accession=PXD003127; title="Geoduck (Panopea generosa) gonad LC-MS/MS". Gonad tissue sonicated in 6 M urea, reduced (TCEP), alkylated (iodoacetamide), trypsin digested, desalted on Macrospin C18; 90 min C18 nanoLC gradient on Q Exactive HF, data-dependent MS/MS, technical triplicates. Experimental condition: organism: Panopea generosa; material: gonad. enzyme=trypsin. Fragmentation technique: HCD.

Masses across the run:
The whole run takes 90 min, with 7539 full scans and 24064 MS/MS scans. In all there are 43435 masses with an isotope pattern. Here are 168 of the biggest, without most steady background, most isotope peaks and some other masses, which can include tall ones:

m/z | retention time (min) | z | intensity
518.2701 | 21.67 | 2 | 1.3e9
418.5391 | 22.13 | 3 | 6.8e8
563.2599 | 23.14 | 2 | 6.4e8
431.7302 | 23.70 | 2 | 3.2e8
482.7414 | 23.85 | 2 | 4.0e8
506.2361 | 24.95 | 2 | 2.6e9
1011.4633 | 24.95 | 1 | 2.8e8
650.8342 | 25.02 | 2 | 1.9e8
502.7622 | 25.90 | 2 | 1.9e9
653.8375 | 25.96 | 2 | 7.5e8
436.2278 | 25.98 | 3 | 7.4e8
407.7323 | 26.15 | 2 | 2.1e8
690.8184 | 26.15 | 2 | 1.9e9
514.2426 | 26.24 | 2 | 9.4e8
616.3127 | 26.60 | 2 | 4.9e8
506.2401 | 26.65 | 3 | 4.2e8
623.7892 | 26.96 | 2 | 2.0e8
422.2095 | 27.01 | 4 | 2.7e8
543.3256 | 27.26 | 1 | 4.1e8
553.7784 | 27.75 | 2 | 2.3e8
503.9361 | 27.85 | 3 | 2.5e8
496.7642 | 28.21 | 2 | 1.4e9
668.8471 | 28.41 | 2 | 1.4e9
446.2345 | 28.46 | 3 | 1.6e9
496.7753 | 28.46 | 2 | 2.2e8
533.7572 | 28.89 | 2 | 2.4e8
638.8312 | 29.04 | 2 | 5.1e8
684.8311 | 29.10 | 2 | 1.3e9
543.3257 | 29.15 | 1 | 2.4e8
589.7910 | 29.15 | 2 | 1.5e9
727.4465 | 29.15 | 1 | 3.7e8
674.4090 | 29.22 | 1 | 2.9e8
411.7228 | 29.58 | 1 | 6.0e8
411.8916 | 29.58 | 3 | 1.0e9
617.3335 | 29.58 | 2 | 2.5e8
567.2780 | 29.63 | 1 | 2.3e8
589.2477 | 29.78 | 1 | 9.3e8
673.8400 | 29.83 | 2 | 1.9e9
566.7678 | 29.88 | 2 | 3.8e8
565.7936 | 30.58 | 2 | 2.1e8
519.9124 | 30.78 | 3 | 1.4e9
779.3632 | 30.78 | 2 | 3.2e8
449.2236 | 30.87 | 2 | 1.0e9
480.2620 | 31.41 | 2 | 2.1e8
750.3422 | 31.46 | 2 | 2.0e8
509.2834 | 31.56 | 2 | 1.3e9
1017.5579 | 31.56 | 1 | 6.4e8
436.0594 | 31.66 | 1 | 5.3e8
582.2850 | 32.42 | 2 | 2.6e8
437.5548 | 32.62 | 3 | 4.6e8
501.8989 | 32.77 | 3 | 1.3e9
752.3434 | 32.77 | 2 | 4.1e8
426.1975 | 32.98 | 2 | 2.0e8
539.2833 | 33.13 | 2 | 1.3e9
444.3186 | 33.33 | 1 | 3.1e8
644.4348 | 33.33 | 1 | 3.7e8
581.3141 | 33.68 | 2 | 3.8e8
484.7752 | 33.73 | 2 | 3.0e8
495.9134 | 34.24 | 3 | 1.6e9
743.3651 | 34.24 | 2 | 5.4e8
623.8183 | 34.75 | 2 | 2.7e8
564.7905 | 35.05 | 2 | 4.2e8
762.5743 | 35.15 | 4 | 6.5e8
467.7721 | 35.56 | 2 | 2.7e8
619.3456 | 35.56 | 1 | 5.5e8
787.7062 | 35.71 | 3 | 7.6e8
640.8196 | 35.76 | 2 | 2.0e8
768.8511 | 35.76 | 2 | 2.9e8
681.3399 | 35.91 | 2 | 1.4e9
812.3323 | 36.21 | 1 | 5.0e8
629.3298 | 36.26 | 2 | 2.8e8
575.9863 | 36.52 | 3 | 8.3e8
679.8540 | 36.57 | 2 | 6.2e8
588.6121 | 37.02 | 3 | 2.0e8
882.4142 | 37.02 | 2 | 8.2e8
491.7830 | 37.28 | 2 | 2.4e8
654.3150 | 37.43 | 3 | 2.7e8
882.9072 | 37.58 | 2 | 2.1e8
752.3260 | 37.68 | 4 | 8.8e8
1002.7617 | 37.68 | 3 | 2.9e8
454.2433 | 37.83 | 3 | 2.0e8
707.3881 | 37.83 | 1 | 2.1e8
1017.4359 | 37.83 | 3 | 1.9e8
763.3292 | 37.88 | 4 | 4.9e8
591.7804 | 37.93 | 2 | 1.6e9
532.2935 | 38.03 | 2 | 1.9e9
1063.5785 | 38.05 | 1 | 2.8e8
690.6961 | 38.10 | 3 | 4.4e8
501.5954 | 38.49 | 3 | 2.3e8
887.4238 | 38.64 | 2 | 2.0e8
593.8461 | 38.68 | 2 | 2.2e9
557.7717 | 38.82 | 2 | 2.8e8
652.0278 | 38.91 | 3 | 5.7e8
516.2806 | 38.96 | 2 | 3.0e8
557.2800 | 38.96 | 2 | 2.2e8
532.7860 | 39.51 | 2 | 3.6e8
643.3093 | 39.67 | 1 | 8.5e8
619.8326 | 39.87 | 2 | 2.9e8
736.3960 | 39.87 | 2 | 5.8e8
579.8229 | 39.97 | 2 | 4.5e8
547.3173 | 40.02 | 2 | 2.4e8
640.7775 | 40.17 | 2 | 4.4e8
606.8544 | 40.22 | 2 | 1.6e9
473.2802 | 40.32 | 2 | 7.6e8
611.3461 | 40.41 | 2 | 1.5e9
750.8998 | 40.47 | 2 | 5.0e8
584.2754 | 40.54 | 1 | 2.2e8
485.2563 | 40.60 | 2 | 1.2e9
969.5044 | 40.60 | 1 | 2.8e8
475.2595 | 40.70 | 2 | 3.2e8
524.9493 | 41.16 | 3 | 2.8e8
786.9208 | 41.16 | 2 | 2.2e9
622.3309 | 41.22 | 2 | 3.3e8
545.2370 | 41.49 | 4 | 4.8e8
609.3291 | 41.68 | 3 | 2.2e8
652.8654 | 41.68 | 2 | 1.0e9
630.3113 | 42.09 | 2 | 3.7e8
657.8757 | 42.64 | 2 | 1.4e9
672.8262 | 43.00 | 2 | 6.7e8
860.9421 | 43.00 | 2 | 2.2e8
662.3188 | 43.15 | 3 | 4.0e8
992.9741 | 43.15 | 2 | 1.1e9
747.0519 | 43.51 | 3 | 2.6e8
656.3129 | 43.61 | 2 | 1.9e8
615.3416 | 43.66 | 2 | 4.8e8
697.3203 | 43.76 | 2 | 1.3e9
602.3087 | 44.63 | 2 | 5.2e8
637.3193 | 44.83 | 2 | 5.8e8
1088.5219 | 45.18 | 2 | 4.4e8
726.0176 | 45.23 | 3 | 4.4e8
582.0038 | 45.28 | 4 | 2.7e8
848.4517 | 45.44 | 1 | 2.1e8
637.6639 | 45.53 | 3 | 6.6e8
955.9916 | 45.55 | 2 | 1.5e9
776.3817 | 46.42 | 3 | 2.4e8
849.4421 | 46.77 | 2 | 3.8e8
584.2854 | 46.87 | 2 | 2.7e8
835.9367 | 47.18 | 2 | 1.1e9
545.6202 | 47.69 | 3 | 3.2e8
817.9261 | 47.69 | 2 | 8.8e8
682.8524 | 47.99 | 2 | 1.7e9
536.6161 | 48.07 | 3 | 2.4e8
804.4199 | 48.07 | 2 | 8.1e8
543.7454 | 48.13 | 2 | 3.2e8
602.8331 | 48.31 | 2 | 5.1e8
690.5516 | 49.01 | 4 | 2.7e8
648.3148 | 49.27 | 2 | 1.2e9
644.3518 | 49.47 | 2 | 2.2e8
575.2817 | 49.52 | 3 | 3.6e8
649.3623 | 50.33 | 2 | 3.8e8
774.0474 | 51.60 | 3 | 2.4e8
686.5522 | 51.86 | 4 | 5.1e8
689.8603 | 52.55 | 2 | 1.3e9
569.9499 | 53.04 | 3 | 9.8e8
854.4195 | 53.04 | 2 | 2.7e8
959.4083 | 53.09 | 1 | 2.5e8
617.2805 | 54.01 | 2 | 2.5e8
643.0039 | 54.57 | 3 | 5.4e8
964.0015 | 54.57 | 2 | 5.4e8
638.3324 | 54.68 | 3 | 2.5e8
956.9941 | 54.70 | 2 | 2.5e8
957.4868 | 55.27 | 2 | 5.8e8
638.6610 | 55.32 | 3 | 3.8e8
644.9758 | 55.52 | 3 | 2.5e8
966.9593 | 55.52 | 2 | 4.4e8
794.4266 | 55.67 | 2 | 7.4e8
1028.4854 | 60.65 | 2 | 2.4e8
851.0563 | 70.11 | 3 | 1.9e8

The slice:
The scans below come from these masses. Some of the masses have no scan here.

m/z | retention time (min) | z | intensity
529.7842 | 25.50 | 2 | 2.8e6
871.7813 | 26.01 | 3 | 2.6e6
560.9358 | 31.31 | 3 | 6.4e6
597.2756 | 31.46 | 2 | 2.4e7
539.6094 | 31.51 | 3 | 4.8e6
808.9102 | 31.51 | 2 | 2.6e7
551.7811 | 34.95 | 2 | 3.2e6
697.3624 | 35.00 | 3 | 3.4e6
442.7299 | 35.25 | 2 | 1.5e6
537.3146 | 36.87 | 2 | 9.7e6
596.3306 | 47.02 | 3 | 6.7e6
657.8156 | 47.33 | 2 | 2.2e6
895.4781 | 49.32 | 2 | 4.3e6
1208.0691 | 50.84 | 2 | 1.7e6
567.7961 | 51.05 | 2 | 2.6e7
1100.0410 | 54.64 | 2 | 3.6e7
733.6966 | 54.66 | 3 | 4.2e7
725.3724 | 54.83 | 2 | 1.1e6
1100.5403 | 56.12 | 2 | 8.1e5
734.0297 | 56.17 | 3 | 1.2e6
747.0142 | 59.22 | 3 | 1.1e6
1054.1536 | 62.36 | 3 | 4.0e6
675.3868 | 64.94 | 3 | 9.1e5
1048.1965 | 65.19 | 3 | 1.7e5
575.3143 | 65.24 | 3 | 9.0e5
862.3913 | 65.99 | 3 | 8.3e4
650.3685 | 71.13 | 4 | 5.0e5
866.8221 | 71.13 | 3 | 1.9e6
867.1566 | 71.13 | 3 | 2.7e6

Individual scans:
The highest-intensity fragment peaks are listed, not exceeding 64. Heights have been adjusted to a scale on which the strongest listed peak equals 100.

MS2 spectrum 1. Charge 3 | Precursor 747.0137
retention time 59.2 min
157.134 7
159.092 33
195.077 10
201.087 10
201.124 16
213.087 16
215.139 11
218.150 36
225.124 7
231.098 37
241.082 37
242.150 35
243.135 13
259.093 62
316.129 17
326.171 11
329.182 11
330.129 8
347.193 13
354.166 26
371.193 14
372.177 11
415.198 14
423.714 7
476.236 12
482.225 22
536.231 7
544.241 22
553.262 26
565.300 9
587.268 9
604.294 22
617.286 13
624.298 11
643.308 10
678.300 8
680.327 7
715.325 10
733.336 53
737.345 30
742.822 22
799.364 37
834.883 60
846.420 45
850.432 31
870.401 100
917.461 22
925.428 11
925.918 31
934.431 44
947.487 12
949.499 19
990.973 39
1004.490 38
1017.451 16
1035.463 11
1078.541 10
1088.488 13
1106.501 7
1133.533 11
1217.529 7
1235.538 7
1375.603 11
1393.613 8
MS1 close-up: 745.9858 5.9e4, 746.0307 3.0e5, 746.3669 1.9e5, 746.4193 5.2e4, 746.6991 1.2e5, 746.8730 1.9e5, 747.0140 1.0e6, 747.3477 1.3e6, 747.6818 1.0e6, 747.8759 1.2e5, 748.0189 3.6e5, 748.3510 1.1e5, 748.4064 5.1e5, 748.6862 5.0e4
Match: EELQAALEEAESALEQEEAK plus a sodium ion in place of a proton (+21.982 Da), site not determined - 90%
What each peak is:
m/z 218.150: y2
m/z 347.193: y3
m/z 476.236: y4
m/z 604.294: y5
m/z 733.336: y6
m/z 846.420: y7
m/z 423.714: y7^2
m/z 917.461: y8
m/z 1004.490: y9
m/z 1133.533: y10
m/z 678.300: y12^2
m/z 742.822: y13^2
m/z 799.364: y14^2
m/z 834.883: y15^2
m/z 870.401: y16^2
m/z 934.431: y17^2
m/z 990.973: y18^2
m/z 259.093: b2
m/z 372.177: b3
m/z 1035.463: b9
m/z 1106.501: b10
m/z 1235.538: b11
m/z 1393.613: b13
m/z 201.124: y2-NH3
m/z 329.182: y3-H2O
m/z 587.268: y5-NH3
m/z 715.325: y6-H2O
m/z 415.198: y7-NH3^2
m/z 925.428: y17-H2O^2
m/z 925.918: y17-NH3^2
m/z 241.082: b2-H2O
m/z 354.166: b3-H2O
m/z 482.225: b4-H2O
m/z 553.262: b5-H2O
m/z 624.298: b6-H2O
m/z 1017.451: b9-H2O
m/z 1088.488: b10-H2O
m/z 1217.529: b11-H2O
m/z 1375.603: b13-H2O
m/z 231.098: a2
m/z 201.087: internal AE
m/z 215.139: internal EL-CO
m/z 225.124: internal EL-H2O
m/z 242.150: internal LQ
m/z 243.135: internal EL
m/z 330.129: internal EEA
m/z 371.193: internal ELQ

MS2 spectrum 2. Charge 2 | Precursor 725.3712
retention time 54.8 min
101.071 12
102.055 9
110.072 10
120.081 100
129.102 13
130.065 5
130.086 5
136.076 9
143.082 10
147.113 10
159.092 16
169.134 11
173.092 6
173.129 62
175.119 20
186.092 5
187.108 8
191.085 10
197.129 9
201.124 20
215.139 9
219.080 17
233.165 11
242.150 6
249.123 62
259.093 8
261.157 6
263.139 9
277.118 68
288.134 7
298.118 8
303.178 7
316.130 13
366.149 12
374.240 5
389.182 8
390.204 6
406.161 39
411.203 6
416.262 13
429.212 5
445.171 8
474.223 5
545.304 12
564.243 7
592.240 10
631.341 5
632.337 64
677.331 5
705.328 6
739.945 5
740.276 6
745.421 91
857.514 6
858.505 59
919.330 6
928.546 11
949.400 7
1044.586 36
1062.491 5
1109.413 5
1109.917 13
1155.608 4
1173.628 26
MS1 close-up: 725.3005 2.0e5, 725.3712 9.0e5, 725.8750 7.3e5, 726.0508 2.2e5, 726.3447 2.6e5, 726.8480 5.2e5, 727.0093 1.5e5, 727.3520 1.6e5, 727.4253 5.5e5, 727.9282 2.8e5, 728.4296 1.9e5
Match: FEEWLLSELQR - 99%
What each peak is:
m/z 175.119: y1
m/z 303.178: y2
m/z 416.262: y3
m/z 545.304: y4
m/z 632.337: y5
m/z 745.421: y6
m/z 858.505: y7
m/z 1044.586: y8
m/z 1173.628: y9
m/z 277.118: b2
m/z 406.161: b3
m/z 592.240: b4
m/z 705.328: b5
m/z 1155.608: y9-H2O
m/z 249.123: a2
m/z 564.243: a4
m/z 677.331: a5
m/z 173.129: internal LS-CO
m/z 201.124: internal LS
m/z 242.150: internal LQ
m/z 259.093: internal EE
m/z 288.134: internal EW-CO
m/z 298.118: internal EW-H2O
m/z 316.130: internal EW
m/z 411.203: internal EWL-H2O
m/z 429.212: internal EWL
m/z 445.171: internal EEW
m/z 101.071: imm Q
m/z 102.055: imm E
m/z 120.081: imm F
m/z 159.092: imm W

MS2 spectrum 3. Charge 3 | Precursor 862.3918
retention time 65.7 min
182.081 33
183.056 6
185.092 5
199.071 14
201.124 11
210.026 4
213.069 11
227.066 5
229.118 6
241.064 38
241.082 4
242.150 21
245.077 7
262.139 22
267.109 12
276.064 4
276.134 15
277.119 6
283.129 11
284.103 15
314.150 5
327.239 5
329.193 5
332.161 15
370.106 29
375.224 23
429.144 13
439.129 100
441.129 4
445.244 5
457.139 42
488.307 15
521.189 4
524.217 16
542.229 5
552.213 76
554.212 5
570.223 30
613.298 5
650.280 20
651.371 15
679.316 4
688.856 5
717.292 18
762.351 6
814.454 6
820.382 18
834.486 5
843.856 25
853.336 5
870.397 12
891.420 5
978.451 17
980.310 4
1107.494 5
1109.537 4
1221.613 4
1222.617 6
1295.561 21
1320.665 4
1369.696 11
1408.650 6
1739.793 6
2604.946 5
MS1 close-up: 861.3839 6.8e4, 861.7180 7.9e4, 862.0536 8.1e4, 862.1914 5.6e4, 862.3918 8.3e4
Match: C[Carbamidomethyl]PEAM[Oxidation]LQPSFLGMESAGLHETTY - 85%
What each peak is:
m/z 182.081: y1
m/z 283.129: y2
m/z 650.280: y5
m/z 820.382: y7
m/z 891.420: y8
m/z 978.451: y9
m/z 1107.494: y10
m/z 1295.561: y12
m/z 1408.650: y13
m/z 1739.793: y16
m/z 870.397: y16^2

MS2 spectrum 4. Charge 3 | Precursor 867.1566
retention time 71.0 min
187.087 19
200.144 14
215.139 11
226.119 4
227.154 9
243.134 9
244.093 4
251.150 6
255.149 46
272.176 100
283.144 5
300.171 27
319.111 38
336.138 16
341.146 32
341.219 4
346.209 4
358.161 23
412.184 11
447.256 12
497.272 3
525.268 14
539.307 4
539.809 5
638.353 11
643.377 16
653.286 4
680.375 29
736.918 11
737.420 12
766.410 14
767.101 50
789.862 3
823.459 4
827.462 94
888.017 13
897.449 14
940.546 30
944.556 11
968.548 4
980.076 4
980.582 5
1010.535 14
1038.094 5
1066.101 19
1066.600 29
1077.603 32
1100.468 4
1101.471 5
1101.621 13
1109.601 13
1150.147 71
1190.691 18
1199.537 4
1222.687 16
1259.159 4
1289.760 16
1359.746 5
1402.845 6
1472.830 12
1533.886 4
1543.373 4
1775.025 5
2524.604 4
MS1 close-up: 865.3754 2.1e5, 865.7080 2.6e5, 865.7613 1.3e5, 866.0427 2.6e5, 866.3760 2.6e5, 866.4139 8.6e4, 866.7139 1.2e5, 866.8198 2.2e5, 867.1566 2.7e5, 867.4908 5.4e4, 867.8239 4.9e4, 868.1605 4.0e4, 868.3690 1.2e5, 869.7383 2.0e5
Match: WLPAGDALLQMIVIHLPSPVTAQK at M+1 - 99%
What each peak is:
m/z 346.209: y3
m/z 447.256: y4
m/z 643.377: y6
m/z 827.462: y8
m/z 940.546: y9
m/z 1077.603: y10
m/z 539.307: y10^2
m/z 1190.691: y11
m/z 1289.760: y12
m/z 1402.845: y13
m/z 1533.886: y14
m/z 1775.025: y16
m/z 888.017: y16^2
m/z 944.556: y17^2
m/z 980.076: y18^2
m/z 1066.101: y20^2
m/z 1101.621: y21^2
m/z 1150.147: y22^2
m/z 767.101: y22^3
m/z 300.171: b2
m/z 272.176: a2
m/z 226.119: internal PAG
m/z 244.093: internal AGD
m/z 251.150: internal IH
m/z 341.146: internal PAGD
m/z 412.184: internal PAGDA
m/z 497.272: internal PVTAQ
m/z 525.268: internal PAGDAL
m/z 539.809: y10^2 13C
m/z 980.582: y18^2 13C
m/z 1066.600: y20^2 13C

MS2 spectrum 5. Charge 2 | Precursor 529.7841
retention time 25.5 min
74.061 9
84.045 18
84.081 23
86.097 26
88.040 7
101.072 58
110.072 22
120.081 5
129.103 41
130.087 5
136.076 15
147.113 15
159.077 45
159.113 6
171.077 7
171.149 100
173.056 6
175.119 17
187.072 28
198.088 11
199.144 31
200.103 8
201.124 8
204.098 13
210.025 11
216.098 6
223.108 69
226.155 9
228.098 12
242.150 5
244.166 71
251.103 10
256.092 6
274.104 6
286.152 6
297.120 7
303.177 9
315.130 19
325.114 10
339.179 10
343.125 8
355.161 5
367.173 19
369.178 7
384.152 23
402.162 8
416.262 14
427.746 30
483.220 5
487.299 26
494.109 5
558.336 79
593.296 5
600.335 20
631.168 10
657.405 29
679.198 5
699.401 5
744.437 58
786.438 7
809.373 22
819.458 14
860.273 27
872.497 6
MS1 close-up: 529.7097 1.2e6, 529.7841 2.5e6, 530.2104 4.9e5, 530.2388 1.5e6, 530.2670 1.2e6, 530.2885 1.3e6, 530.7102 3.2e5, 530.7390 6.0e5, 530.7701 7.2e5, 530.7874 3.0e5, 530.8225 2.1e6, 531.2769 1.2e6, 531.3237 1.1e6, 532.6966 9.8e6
Match: DAQSVAALQR - 99%
What each peak is:
m/z 175.119: y1
m/z 303.177: y2
m/z 416.262: y3
m/z 487.299: y4
m/z 558.336: y5
m/z 657.405: y6
m/z 744.437: y7
m/z 872.497: y8
m/z 187.072: b2
m/z 315.130: b3
m/z 402.162: b4
m/z 286.152: y2-NH3
m/z 427.746: y8-H2O^2
m/z 297.120: b3-H2O
m/z 384.152: b4-H2O
m/z 483.220: b5-H2O
m/z 88.040: a1
m/z 159.077: a2
m/z 242.150: internal VAA
m/z 84.045: imm Q-NH3
m/z 86.097: imm L/I
m/z 101.072: imm Q

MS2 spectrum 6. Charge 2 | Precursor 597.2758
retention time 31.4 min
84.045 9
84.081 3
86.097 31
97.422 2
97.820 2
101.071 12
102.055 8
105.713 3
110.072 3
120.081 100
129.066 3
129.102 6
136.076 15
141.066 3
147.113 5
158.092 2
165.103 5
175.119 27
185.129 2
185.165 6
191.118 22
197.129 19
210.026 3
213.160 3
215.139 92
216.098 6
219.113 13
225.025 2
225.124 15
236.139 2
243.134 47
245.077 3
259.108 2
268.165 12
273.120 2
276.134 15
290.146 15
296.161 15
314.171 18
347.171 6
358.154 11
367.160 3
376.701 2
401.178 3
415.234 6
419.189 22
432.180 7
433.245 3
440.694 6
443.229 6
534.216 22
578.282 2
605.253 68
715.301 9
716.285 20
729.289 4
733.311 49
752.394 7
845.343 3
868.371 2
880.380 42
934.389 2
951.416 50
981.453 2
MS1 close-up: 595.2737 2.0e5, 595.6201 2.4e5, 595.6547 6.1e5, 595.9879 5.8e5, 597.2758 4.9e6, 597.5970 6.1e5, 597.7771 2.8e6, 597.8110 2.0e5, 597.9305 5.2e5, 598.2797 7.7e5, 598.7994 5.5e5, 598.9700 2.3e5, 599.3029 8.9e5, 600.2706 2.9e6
Match: EIAFQADEDR - 99%
What each peak is:
m/z 175.119: y1
m/z 290.146: y2
m/z 419.189: y3
m/z 534.216: y4
m/z 605.253: y5
m/z 733.311: y6
m/z 367.160: y6^2
m/z 880.380: y7
m/z 440.694: y7^2
m/z 951.416: y8
m/z 243.134: b2
m/z 314.171: b3
m/z 158.092: y1-NH3
m/z 273.120: y2-NH3
m/z 401.178: y3-H2O
m/z 715.301: y6-H2O
m/z 716.285: y6-NH3
m/z 358.154: y6-H2O^2
m/z 432.180: y7-NH3^2
m/z 934.389: y8-NH3
m/z 225.124: b2-H2O
m/z 296.161: b3-H2O
m/z 443.229: b4-H2O
m/z 102.055: a1
m/z 215.139: a2
m/z 185.129: internal IA
m/z 191.118: internal AF-CO
m/z 219.113: internal AF
m/z 245.077: internal DE
m/z 276.134: internal FQ
m/z 347.171: internal AFQ
m/z 84.045: imm E-H2O
m/z 86.097: imm L/I
m/z 101.071: imm Q
m/z 120.081: imm F

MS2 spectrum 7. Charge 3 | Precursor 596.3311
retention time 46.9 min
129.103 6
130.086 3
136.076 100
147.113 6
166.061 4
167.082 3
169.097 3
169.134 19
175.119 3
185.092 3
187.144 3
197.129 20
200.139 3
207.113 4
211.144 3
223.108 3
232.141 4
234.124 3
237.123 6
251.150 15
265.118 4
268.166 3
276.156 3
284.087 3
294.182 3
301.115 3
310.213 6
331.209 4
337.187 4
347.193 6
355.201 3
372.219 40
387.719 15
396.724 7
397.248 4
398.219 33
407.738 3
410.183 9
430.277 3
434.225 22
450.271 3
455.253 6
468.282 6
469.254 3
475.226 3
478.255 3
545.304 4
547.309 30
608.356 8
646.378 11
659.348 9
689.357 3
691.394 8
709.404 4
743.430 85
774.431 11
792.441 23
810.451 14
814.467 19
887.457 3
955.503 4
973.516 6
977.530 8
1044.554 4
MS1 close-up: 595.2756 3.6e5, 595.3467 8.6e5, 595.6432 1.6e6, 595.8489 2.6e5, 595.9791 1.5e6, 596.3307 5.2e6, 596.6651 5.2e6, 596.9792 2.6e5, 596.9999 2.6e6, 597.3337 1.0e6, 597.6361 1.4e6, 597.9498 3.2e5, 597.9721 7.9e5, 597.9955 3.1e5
Match: IHFPLTTYAPVISAEK - 75%
What each peak is:
m/z 147.113: y1
m/z 276.156: y2
m/z 347.193: y3
m/z 434.225: y4
m/z 547.309: y5
m/z 646.378: y6
m/z 743.430: y7
m/z 372.219: y7^2
m/z 814.467: y8
m/z 407.738: y8^2
m/z 977.530: y9
m/z 251.150: b2
m/z 398.219: b3
m/z 608.356: b5
m/z 709.404: b6
m/z 810.451: b7
m/z 973.516: b8
m/z 1044.554: b9
m/z 129.103: y1-H2O
m/z 130.086: y1-NH3
m/z 691.394: b6-H2O
m/z 792.441: b7-H2O
m/z 396.724: b7-H2O^2
m/z 955.503: b8-H2O
m/z 478.255: b8-H2O^2
m/z 169.097: internal AP
m/z 169.134: internal PV-CO
m/z 197.129: internal PV
m/z 211.144: internal PL
m/z 237.123: internal TY-CO
m/z 265.118: internal TY
m/z 268.166: internal APV
m/z 310.213: internal PVI
m/z 397.248: internal PVIS
m/z 468.282: internal PVISA
m/z 136.076: imm Y

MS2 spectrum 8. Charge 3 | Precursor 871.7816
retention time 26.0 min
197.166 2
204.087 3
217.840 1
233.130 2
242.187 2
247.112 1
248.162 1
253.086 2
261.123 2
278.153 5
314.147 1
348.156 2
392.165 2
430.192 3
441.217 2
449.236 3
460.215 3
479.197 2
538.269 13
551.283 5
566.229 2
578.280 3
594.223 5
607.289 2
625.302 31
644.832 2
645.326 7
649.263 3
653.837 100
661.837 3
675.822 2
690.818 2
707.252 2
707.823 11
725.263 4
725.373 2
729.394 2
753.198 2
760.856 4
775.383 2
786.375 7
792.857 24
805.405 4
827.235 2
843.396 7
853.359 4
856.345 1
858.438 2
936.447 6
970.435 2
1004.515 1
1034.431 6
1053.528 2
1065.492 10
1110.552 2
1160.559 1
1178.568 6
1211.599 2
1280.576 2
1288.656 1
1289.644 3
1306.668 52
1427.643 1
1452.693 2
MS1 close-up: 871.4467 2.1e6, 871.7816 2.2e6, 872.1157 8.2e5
Match: TFNRNFLLQGSSTNRPTASTGDTK - 30%
What each peak is:
m/z 248.162: y2
m/z 725.373: b13-NH3^2

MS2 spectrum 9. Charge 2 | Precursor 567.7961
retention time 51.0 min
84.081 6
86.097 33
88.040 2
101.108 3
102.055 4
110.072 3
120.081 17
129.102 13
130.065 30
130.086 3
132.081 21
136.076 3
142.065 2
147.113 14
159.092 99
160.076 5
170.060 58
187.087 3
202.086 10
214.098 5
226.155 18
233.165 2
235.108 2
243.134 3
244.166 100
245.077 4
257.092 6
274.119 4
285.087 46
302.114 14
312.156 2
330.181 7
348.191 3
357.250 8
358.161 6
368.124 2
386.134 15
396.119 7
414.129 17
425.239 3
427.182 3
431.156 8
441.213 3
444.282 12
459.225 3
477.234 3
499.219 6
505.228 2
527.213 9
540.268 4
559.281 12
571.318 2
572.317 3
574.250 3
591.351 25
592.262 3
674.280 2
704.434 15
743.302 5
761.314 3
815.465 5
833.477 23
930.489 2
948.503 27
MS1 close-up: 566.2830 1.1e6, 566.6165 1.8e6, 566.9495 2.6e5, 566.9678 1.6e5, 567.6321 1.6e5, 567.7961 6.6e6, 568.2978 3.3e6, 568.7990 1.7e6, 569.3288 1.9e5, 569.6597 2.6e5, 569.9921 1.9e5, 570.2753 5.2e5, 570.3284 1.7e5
Match: WDELFSIPK - 99%
What each peak is:
m/z 147.113: y1
m/z 244.166: y2
m/z 357.250: y3
m/z 444.282: y4
m/z 591.351: y5
m/z 704.434: y6
m/z 833.477: y7
m/z 948.503: y8
m/z 302.114: b2
m/z 431.156: b3
m/z 129.102: y1-H2O
m/z 130.086: y1-NH3
m/z 226.155: y2-H2O
m/z 815.465: y7-H2O
m/z 930.489: y8-H2O
m/z 274.119: a2
m/z 559.281: p-NH3^2
m/z 235.108: internal FS
m/z 243.134: internal EL
m/z 245.077: internal DE
m/z 330.181: internal LFS-H2O
m/z 348.191: internal LFS
m/z 358.161: internal DEL
m/z 477.234: internal ELFS
m/z 505.228: internal DELF
m/z 84.081: imm K-NH3
m/z 86.097: imm L/I
m/z 88.040: imm D
m/z 101.108: imm K
m/z 102.055: imm E
m/z 120.081: imm F
m/z 159.092: imm W

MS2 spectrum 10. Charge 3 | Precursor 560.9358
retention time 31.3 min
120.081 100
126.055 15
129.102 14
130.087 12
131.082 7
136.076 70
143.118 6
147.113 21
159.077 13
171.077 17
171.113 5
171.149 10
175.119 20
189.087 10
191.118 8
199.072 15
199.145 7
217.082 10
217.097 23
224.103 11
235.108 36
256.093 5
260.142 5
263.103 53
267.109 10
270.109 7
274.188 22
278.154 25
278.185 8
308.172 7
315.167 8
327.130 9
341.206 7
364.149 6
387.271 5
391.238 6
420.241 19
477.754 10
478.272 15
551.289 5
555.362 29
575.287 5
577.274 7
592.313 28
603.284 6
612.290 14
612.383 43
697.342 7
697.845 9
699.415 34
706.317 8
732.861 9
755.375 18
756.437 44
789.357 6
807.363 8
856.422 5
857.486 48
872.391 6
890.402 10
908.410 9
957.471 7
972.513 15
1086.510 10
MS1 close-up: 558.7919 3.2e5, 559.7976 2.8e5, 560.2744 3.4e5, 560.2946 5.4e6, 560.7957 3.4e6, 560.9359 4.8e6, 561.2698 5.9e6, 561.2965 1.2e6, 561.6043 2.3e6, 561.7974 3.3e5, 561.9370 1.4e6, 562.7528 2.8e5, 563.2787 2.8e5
Match: ESAGLHETTYNSIMK - 50% / ESAGIHETTYNSIMK - 50%
What each peak is for the leading candidate:
m/z 147.113: y1
m/z 278.154: y2
m/z 391.238: y3
m/z 478.272: y4
m/z 592.313: y5
m/z 755.375: y6
m/z 856.422: y7
m/z 957.471: y8
m/z 1086.510: y9
m/z 612.290: y10^2
m/z 697.342: y12^2
m/z 732.861: y13^2
m/z 217.082: b2
m/z 129.102: y1-H2O
m/z 130.087: y1-NH3
m/z 260.142: y2-H2O
m/z 575.287: y5-NH3
m/z 603.284: y10-H2O^2
m/z 199.072: b2-H2O
m/z 270.109: b3-H2O
m/z 327.130: b4-H2O
m/z 577.274: b6-H2O
m/z 706.317: b7-H2O
m/z 807.363: b8-H2O
m/z 908.410: b9-H2O
m/z 189.087: a2
m/z 308.172: internal GLH
m/z 315.167: internal NSI
m/z 136.076: imm Y
m/z 697.845: y12^2 13C

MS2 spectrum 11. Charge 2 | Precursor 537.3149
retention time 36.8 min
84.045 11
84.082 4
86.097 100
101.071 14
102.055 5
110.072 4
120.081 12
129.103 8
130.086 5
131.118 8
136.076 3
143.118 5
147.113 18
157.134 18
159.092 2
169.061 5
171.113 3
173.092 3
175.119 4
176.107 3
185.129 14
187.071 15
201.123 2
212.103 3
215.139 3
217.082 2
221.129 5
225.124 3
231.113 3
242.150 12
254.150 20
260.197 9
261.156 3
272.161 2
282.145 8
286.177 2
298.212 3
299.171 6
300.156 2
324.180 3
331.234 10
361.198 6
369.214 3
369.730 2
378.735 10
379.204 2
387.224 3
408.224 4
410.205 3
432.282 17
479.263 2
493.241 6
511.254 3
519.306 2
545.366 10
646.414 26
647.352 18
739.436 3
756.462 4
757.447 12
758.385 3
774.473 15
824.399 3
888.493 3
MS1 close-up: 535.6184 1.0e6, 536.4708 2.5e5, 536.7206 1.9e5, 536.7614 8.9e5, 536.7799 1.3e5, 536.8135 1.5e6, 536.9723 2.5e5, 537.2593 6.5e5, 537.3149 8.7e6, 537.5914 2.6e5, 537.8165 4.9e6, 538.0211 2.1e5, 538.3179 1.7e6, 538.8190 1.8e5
Match: EGIQTITALK - 99%
What each peak is:
m/z 147.113: y1
m/z 260.197: y2
m/z 331.234: y3
m/z 432.282: y4
m/z 545.366: y5
m/z 646.414: y6
m/z 774.473: y7
m/z 187.071: b2
m/z 300.156: b3
m/z 129.103: y1-H2O
m/z 130.086: y1-NH3
m/z 756.462: y7-H2O
m/z 757.447: y7-NH3
m/z 378.735: y7-H2O^2
m/z 169.061: b2-H2O
m/z 282.145: b3-H2O
m/z 410.205: b4-H2O
m/z 511.254: b5-H2O
m/z 102.055: a1
m/z 272.161: a3
m/z 143.118: internal GI-CO
m/z 157.134: internal AL-CO
m/z 171.113: internal GI
m/z 173.092: internal TA
m/z 185.129: internal AL
m/z 215.139: internal TI
m/z 242.150: internal IQ
m/z 286.177: internal ITA
m/z 299.171: internal GIQ
m/z 387.224: internal TITA
m/z 84.045: imm E-H2O
m/z 84.082: imm K-NH3
m/z 86.097: imm L/I
m/z 101.071: imm Q

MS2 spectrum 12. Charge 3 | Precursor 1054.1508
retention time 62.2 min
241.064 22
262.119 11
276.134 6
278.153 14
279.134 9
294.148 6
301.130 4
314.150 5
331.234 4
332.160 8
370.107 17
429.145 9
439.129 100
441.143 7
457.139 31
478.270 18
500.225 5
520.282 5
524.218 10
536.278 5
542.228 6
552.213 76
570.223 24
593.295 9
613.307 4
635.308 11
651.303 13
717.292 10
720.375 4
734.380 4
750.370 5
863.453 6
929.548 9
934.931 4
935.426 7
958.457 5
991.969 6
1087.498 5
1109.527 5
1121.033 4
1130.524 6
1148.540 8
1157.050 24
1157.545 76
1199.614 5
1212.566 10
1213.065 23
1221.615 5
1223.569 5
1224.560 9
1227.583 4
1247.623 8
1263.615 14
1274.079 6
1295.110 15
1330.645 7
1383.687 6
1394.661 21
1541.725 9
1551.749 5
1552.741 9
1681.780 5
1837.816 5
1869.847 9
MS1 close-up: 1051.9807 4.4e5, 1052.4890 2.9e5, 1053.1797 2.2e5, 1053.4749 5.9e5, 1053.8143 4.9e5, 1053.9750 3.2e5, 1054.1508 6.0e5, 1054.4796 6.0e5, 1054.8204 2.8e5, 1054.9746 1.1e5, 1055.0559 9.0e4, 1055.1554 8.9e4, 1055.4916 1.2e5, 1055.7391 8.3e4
Match: C[Carbamidomethyl]PEAM[Oxidation]LQPSFLGMESAGLHETTYN[Deamidated]SIMK at M+1 - 90%
What each peak is:
m/z 278.153: y2
m/z 478.270: y4
m/z 593.295: y5
m/z 958.457: y8
m/z 1087.498: y9
m/z 1224.560: y10
m/z 1394.661: y12
m/z 1552.741: y14
m/z 1681.780: y15
m/z 1869.847: y17
m/z 935.426: y17^2
m/z 991.969: y18^2
m/z 1157.545: y21^2
m/z 1148.540: y21-H2O^2
m/z 1212.566: y22-H2O^2
m/z 1213.065: y22-NH3^2
m/z 314.150: internal PSF-H2O
m/z 332.160: internal PSF

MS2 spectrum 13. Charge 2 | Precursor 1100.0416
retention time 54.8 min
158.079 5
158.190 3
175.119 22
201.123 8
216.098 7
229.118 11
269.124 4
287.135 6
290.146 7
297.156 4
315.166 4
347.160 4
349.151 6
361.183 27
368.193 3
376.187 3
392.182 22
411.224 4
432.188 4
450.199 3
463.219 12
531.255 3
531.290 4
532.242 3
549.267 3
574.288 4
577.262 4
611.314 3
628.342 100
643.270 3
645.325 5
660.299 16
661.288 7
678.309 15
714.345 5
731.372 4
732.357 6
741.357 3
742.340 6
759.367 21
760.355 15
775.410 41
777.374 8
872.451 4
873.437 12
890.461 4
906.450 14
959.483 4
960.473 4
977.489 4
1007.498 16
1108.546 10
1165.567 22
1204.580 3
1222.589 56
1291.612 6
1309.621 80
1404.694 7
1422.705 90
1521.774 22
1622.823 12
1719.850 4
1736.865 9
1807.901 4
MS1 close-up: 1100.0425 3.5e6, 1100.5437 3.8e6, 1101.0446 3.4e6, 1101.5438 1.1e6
Match: DLYANTVLSGGTTMFPGIADR - 99%
What each peak is:
m/z 175.119: y1
m/z 290.146: y2
m/z 361.183: y3
m/z 531.290: y5
m/z 628.342: y6
m/z 775.410: y7
m/z 906.450: y8
m/z 1007.498: y9
m/z 1108.546: y10
m/z 1165.567: y11
m/z 1222.589: y12
m/z 1309.621: y13
m/z 1422.705: y14
m/z 1521.774: y15
m/z 1622.823: y16
m/z 1736.865: y17
m/z 1807.901: y18
m/z 229.118: b2
m/z 392.182: b3
m/z 463.219: b4
m/z 577.262: b5
m/z 678.309: b6
m/z 777.374: b7
m/z 890.461: b8
m/z 977.489: b9
m/z 611.314: y6-NH3
m/z 574.288: y11-H2O^2
m/z 1204.580: y12-H2O
m/z 1291.612: y13-H2O
m/z 1404.694: y14-H2O
m/z 1719.850: y17-NH3
m/z 660.299: b6-H2O
m/z 661.288: b6-NH3
m/z 759.367: b7-H2O
m/z 760.355: b7-NH3
m/z 872.451: b8-H2O
m/z 873.437: b8-NH3
m/z 959.483: b9-H2O
m/z 960.473: b9-NH3
m/z 201.123: a2
m/z 549.267: a5
m/z 216.098: internal NT
m/z 269.124: internal ANT-H2O
m/z 287.135: internal ANT
m/z 297.156: internal NTV-H2O
m/z 315.166: internal NTV
m/z 349.151: internal YAN
m/z 450.199: internal YANT

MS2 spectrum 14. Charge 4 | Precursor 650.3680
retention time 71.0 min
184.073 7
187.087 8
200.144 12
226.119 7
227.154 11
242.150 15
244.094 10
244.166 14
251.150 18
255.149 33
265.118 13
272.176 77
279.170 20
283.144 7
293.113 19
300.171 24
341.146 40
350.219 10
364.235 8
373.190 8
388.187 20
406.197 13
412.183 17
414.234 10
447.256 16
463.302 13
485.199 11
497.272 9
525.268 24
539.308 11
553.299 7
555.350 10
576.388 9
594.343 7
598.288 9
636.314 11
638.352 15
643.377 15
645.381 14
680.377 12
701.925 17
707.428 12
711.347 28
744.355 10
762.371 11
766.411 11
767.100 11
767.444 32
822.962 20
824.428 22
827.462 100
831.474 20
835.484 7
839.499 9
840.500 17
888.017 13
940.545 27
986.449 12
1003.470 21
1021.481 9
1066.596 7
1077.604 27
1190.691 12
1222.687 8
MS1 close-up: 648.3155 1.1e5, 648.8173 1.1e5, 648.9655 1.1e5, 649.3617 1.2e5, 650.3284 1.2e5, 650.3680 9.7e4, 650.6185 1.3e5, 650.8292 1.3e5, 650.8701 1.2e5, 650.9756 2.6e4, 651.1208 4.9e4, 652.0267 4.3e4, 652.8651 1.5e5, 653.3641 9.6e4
Match: WLPAGDALLQMIVIHLPSPVTAQK - 99%
What each peak is:
m/z 447.256: y4
m/z 643.377: y6
m/z 827.462: y8
m/z 414.234: y8^2
m/z 940.545: y9
m/z 1077.604: y10
m/z 539.308: y10^2
m/z 1190.691: y11
m/z 645.381: y12^2
m/z 701.925: y13^2
m/z 767.444: y14^2
m/z 831.474: y15^2
m/z 888.017: y16^2
m/z 767.100: y22^3
m/z 300.171: b2
m/z 711.347: b7
m/z 824.428: b8
m/z 822.962: y15-NH3^2
m/z 272.176: a2
m/z 226.119: internal PAG
m/z 242.150: internal LQ
m/z 244.094: internal AGD
m/z 251.150: internal IH
m/z 341.146: internal PAGD
m/z 350.219: internal VIH
m/z 364.235: internal IHL
m/z 373.190: internal LQM
m/z 412.183: internal PAGDA
m/z 463.302: internal IVIH
m/z 497.272: internal PVTAQ
m/z 525.268: internal PAGDAL
m/z 553.299: internal PSPVTA

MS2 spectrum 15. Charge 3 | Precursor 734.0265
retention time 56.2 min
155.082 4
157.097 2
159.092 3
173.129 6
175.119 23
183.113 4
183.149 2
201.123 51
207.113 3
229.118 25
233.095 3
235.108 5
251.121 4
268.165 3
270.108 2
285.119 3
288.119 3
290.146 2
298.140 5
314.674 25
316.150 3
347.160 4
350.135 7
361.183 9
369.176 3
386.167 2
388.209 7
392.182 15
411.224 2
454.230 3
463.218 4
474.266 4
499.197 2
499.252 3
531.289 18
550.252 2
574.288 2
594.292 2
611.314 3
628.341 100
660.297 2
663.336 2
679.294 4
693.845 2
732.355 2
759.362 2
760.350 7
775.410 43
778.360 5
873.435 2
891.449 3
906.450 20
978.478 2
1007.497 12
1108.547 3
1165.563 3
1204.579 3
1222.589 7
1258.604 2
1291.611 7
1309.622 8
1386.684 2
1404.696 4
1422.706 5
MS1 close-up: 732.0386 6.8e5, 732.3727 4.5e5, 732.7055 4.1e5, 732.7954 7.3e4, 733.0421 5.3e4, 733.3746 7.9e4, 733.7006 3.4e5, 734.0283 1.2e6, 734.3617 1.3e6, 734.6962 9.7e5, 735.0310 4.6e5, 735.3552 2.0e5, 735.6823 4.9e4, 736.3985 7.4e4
Relative to scan 13, the neutral mass is about 0.99 Da heavier. Recurring here: that scan's y7, y8, y9, y10, y11, y12, y13 and y14. Shifted by that mass: that scan's b6 to 679.294, b7 to 778.360, b8 to 891.449, b9 to 978.478.
Match: DLYAN[Deamidated]TVLSGGTTMFPGIADR - 95%
What each peak is:
m/z 175.119: y1
m/z 290.146: y2
m/z 361.183: y3
m/z 474.266: y4
m/z 531.289: y5
m/z 628.341: y6
m/z 314.674: y6^2
m/z 775.410: y7
m/z 388.209: y7^2
m/z 906.450: y8
m/z 1007.497: y9
m/z 1108.547: y10
m/z 1165.563: y11
m/z 1222.589: y12
m/z 1309.622: y13
m/z 1422.706: y14
m/z 229.118: b2
m/z 392.182: b3
m/z 463.218: b4
m/z 679.294: b6
m/z 778.360: b7
m/z 891.449: b8
m/z 978.478: b9
m/z 611.314: y6-NH3
m/z 574.288: y11-H2O^2
m/z 1204.579: y12-H2O
m/z 1291.611: y13-H2O
m/z 1404.696: y14-H2O
m/z 760.350: b7-H2O
m/z 873.435: b8-H2O
m/z 201.123: a2
m/z 155.082: internal PG
m/z 207.113: internal YA-CO
m/z 233.095: internal TM
m/z 235.108: internal YA
m/z 268.165: internal PGI
m/z 270.108: internal AN[Deamidated]T-H2O
m/z 288.119: internal AN[Deamidated]T
m/z 298.140: internal N[Deamidated]TV-H2O
m/z 316.150: internal N[Deamidated]TV
m/z 350.135: internal YAN[Deamidated]
m/z 454.230: internal PGIAD

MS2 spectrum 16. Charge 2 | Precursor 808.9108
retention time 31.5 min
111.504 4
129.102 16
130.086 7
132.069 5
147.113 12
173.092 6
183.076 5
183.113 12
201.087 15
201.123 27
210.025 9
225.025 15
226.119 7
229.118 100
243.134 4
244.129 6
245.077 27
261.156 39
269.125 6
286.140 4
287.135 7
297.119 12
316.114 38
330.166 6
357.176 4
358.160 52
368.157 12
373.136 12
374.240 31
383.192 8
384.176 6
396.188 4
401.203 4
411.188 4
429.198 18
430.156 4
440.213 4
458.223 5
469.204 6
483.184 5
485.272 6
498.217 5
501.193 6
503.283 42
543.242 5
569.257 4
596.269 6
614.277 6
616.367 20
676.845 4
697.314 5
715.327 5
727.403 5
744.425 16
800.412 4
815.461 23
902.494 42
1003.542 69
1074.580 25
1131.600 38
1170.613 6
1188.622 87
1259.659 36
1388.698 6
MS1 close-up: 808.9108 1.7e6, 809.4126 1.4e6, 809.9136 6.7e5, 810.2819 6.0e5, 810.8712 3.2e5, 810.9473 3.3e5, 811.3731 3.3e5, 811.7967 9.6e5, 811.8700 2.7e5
Match: LDEAGGATSAQIELNK - 99%
What each peak is:
m/z 147.113: y1
m/z 261.156: y2
m/z 374.240: y3
m/z 503.283: y4
m/z 616.367: y5
m/z 744.425: y6
m/z 815.461: y7
m/z 902.494: y8
m/z 1003.542: y9
m/z 1074.580: y10
m/z 1131.600: y11
m/z 1188.622: y12
m/z 1259.659: y13
m/z 1388.698: y14
m/z 229.118: b2
m/z 358.160: b3
m/z 429.198: b4
m/z 543.242: b6
m/z 614.277: b7
m/z 715.327: b8
m/z 129.102: y1-H2O
m/z 130.086: y1-NH3
m/z 244.129: y2-NH3
m/z 485.272: y4-H2O
m/z 727.403: y6-NH3
m/z 1170.613: y12-H2O
m/z 411.188: b4-H2O
m/z 596.269: b7-H2O
m/z 697.314: b8-H2O
m/z 201.123: a2
m/z 330.166: a3
m/z 401.203: a4
m/z 173.092: internal AT
m/z 183.076: internal EA-H2O
m/z 201.087: internal EA
m/z 243.134: internal IE
m/z 245.077: internal DE
m/z 269.125: internal SAQ-H2O
m/z 287.135: internal SAQ
m/z 316.114: internal DEA
m/z 357.176: internal ELN
m/z 373.136: internal DEAG

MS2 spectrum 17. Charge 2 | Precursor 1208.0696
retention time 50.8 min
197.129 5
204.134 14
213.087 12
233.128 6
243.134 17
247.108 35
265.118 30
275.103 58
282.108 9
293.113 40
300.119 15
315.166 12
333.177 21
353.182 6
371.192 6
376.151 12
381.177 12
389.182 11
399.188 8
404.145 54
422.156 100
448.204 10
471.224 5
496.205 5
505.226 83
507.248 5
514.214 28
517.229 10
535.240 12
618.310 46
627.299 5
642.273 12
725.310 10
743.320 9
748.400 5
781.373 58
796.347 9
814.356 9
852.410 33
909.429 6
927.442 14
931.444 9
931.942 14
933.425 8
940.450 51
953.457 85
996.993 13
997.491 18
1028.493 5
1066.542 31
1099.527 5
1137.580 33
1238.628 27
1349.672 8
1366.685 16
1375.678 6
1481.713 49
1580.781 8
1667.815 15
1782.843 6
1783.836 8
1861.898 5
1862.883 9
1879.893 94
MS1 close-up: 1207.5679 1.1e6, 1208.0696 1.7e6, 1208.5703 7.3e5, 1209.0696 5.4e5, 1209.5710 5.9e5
Match: EYELPDSVDQSAITAYIGEEGK at M+1 - 99%
What each peak is:
m/z 204.134: y2
m/z 333.177: y3
m/z 1238.628: y12
m/z 1366.685: y13
m/z 1481.713: y14
m/z 1580.781: y15
m/z 1667.815: y16
m/z 1782.843: y17
m/z 1879.893: y18
m/z 940.450: y18^2
m/z 996.993: y19^2
m/z 293.113: b2
m/z 422.156: b3
m/z 535.240: b4
m/z 933.425: b8
m/z 315.166: y3-H2O
m/z 1349.672: y13-NH3
m/z 1861.898: y18-H2O
m/z 1862.883: y18-NH3
m/z 931.444: y18-H2O^2
m/z 931.942: y18-NH3^2
m/z 275.103: b2-H2O
m/z 404.145: b3-H2O
m/z 517.229: b4-H2O
m/z 265.118: a2
m/z 507.248: a4
m/z 213.087: internal PD
m/z 243.134: internal EL
m/z 282.108: internal PDS-H2O
m/z 300.119: internal PDS
m/z 399.188: internal PDSV
m/z 514.214: internal PDSVD
m/z 642.273: internal PDSVDQ
m/z 997.491: y19^2 13C
m/z 1783.836: y17 13C

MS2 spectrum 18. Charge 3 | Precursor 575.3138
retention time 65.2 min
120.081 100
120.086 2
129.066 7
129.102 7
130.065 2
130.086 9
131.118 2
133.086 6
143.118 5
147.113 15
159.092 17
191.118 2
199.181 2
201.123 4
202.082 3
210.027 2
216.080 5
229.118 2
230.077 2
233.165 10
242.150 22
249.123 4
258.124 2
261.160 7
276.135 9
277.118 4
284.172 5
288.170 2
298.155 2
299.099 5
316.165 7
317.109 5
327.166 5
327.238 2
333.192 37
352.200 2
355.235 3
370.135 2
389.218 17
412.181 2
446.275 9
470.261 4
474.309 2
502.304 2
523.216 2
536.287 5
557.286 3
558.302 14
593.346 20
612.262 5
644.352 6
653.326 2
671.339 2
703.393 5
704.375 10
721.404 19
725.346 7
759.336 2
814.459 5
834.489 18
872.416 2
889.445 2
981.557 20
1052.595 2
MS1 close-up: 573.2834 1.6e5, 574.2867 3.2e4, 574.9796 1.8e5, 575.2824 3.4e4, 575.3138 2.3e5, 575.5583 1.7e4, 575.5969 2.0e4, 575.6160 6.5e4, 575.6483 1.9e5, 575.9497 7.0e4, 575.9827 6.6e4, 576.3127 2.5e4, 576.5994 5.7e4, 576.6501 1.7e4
Match: AGLIDNSAFLQFIWK at M+1 - 99%
What each peak is:
m/z 147.113: y1
m/z 333.192: y2
m/z 446.275: y3
m/z 593.346: y4
m/z 721.404: y5
m/z 834.489: y6
m/z 981.557: y7
m/z 1052.595: y8
m/z 129.066: b2
m/z 242.150: b3
m/z 355.235: b4
m/z 470.261: b5
m/z 671.339: b7
m/z 889.445: b9
m/z 129.102: y1-H2O
m/z 130.086: y1-NH3
m/z 316.165: y2-NH3
m/z 704.375: y5-NH3
m/z 653.326: b7-H2O
m/z 725.346: b8-NH3
m/z 872.416: b9-NH3
m/z 327.238: a4
m/z 201.123: internal ID-CO
m/z 202.082: internal NS
m/z 229.118: internal ID
m/z 230.077: internal DN
m/z 233.165: internal FL-CO
m/z 261.160: internal FL
m/z 276.135: internal QF
m/z 299.099: internal DNS-H2O
m/z 317.109: internal DNS
m/z 389.218: internal FLQ
m/z 502.304: internal LQFI
m/z 536.287: internal FLQF
m/z 120.081: imm F
m/z 159.092: imm W

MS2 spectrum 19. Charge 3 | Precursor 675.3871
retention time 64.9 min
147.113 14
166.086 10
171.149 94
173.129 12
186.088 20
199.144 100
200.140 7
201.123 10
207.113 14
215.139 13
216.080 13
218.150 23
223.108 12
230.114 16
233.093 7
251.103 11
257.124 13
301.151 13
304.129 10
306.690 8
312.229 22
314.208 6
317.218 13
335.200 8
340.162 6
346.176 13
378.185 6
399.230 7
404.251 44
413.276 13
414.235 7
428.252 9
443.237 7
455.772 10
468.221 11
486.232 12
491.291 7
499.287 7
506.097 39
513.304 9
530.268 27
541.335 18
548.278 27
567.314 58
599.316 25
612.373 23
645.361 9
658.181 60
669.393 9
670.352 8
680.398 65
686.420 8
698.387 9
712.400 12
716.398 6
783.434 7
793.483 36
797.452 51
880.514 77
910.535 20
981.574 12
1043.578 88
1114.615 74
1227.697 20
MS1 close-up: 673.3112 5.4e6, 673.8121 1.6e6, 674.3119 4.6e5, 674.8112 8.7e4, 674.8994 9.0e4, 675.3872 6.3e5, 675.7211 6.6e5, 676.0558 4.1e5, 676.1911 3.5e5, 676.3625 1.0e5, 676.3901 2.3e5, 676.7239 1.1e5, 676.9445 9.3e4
Match: VLVTGAAGQIAYSLLYSVAK - 98%
What each peak is:
m/z 147.113: y1
m/z 218.150: y2
m/z 317.218: y3
m/z 404.251: y4
m/z 567.314: y5
m/z 680.398: y6
m/z 793.483: y7
m/z 880.514: y8
m/z 1043.578: y9
m/z 1114.615: y10
m/z 1227.697: y11
m/z 312.229: b3
m/z 413.276: b4
m/z 541.335: b6
m/z 612.373: b7
m/z 669.393: b8
m/z 797.452: b9
m/z 910.535: b10
m/z 981.574: b11
m/z 200.140: y2-H2O
m/z 201.123: y2-NH3
m/z 186.088: internal GQ
m/z 223.108: internal YS-CO
m/z 230.114: internal TGA
m/z 233.093: internal YS-H2O
m/z 251.103: internal YS
m/z 257.124: internal AGQ
m/z 301.151: internal TGAA
m/z 314.208: internal LVT

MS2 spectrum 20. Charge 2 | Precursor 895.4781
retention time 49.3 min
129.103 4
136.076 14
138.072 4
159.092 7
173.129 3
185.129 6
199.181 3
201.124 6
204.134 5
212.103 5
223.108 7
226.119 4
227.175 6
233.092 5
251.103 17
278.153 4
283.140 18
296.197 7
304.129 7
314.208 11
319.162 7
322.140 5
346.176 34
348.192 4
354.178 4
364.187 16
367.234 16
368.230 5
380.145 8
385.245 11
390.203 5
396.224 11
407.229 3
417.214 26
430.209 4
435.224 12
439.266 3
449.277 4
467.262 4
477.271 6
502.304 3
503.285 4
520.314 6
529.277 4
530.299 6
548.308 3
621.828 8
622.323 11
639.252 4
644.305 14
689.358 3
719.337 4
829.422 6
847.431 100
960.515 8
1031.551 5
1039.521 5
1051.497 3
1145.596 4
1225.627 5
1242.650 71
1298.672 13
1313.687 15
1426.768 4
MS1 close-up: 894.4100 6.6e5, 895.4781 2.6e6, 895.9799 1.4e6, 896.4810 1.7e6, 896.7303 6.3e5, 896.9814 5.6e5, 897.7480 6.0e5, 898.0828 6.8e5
Match: YSILAPNAIPQGFVDGK - 99%
What each peak is:
m/z 204.134: y2
m/z 319.162: y3
m/z 622.323: y6
m/z 847.431: y8
m/z 960.515: y9
m/z 1031.551: y10
m/z 1145.596: y11
m/z 1242.650: y12
m/z 621.828: y12^2
m/z 1313.687: y13
m/z 1426.768: y14
m/z 251.103: b2
m/z 364.187: b3
m/z 477.271: b4
m/z 548.308: b5
m/z 129.103: y1-H2O
m/z 829.422: y8-H2O
m/z 1225.627: y12-NH3
m/z 233.092: b2-H2O
m/z 346.176: b3-H2O
m/z 530.299: b5-H2O
m/z 223.108: a2
m/z 449.277: a4
m/z 520.314: a5
m/z 173.129: internal SI-CO
m/z 185.129: internal LA
m/z 199.181: internal IL-CO
m/z 201.124: internal SI
m/z 212.103: internal PN
m/z 226.119: internal PQ
m/z 227.175: internal IL
m/z 283.140: internal APN
m/z 296.197: internal SIL-H2O
m/z 314.208: internal SIL
m/z 354.178: internal APNA
m/z 385.245: internal SILA
m/z 396.224: internal LAPN
m/z 430.209: internal PQGF
m/z 529.277: internal PQGFV
m/z 644.305: internal PQGFVD
m/z 136.076: imm Y

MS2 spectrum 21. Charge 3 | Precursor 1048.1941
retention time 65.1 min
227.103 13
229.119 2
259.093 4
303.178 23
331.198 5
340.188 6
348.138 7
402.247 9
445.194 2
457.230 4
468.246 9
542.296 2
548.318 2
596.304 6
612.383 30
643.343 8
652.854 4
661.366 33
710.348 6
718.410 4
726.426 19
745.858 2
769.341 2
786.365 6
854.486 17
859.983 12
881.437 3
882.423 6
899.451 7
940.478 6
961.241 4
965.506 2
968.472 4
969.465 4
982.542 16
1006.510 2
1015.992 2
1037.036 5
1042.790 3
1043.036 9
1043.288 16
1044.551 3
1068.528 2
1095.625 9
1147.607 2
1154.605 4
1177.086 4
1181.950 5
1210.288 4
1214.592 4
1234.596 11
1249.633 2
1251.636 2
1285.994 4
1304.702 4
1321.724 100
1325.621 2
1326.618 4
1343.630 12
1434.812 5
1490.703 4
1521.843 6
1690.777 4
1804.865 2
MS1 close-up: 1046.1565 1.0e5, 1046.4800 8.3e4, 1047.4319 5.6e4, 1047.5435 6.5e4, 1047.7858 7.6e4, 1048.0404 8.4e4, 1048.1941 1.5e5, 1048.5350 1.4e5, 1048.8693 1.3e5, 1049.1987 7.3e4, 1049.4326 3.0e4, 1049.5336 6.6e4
Match: LDLDNSGALSIDEFMSLPELQQNPLVQR - 99%
What each peak is:
m/z 303.178: y2
m/z 402.247: y3
m/z 612.383: y5
m/z 726.426: y6
m/z 854.486: y7
m/z 982.542: y8
m/z 1095.625: y9
m/z 548.318: y9^2
m/z 1321.724: y11
m/z 661.366: y11^2
m/z 1434.812: y12
m/z 1521.843: y13
m/z 229.119: b2
m/z 457.230: b4
m/z 786.365: b8
m/z 899.451: b9
m/z 1214.592: b12
m/z 1343.630: b13
m/z 1490.703: b14
m/z 1304.702: y11-NH3
m/z 652.854: y11-NH3^2
m/z 769.341: b8-NH3
m/z 881.437: b9-H2O
m/z 882.423: b9-NH3
m/z 968.472: b10-H2O
m/z 1325.621: b13-H2O
m/z 1326.618: b13-NH3
m/z 1690.777: b16-H2O
m/z 227.103: internal PE
m/z 340.188: internal LPE
m/z 445.194: internal SIDE
m/z 468.246: internal PELQ
m/z 596.304: internal PELQQ
m/z 710.348: internal PELQQN

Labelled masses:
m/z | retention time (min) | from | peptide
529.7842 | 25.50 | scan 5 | DAQSVAALQR
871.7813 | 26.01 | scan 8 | TFNRNFLLQGSSTNRPTASTGDTK (only a guess)
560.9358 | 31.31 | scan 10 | ESAGLHETTYNSIMK (I or L uncertain)
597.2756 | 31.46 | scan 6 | EIAFQADEDR
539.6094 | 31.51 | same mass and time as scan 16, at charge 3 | LDEAGGATSAQIELNK
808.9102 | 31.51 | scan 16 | LDEAGGATSAQIELNK
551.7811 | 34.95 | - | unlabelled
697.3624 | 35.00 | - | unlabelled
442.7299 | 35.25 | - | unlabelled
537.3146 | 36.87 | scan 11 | EGIQTITALK
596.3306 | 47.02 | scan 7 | IHFPLTTYAPVISAEK (uncertain)
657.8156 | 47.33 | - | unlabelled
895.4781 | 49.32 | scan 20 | YSILAPNAIPQGFVDGK
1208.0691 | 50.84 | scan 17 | EYELPDSVDQSAITAYIGEEGK at M+1
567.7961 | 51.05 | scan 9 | WDELFSIPK
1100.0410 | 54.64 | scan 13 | DLYANTVLSGGTTMFPGIADR
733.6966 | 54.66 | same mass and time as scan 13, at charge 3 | DLYANTVLSGGTTMFPGIADR
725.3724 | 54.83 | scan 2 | FEEWLLSELQR
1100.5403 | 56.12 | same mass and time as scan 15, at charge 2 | DLYAN[Deamidated]TVLSGGTTMFPGIADR
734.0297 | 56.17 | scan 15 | DLYAN[Deamidated]TVLSGGTTMFPGIADR
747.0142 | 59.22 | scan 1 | EELQAALEEAESALEQEEAK, carrying a sodium ion in place of a proton (+21.982 Da) at an undetermined site
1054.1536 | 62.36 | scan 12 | C[Carbamidomethyl]PEAM[Oxidation]LQPSFLGMESAGLHETTYN[Deamidated]SIMK at M+1
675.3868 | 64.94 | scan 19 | VLVTGAAGQIAYSLLYSVAK
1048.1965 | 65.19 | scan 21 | LDLDNSGALSIDEFMSLPELQQNPLVQR
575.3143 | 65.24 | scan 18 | AGLIDNSAFLQFIWK at M+1
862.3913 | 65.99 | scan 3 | C[Carbamidomethyl]PEAM[Oxidation]LQPSFLGMESAGLHETTY
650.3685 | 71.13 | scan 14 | WLPAGDALLQMIVIHLPSPVTAQK
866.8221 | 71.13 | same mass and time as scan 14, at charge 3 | WLPAGDALLQMIVIHLPSPVTAQK
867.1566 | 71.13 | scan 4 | WLPAGDALLQMIVIHLPSPVTAQK at M+1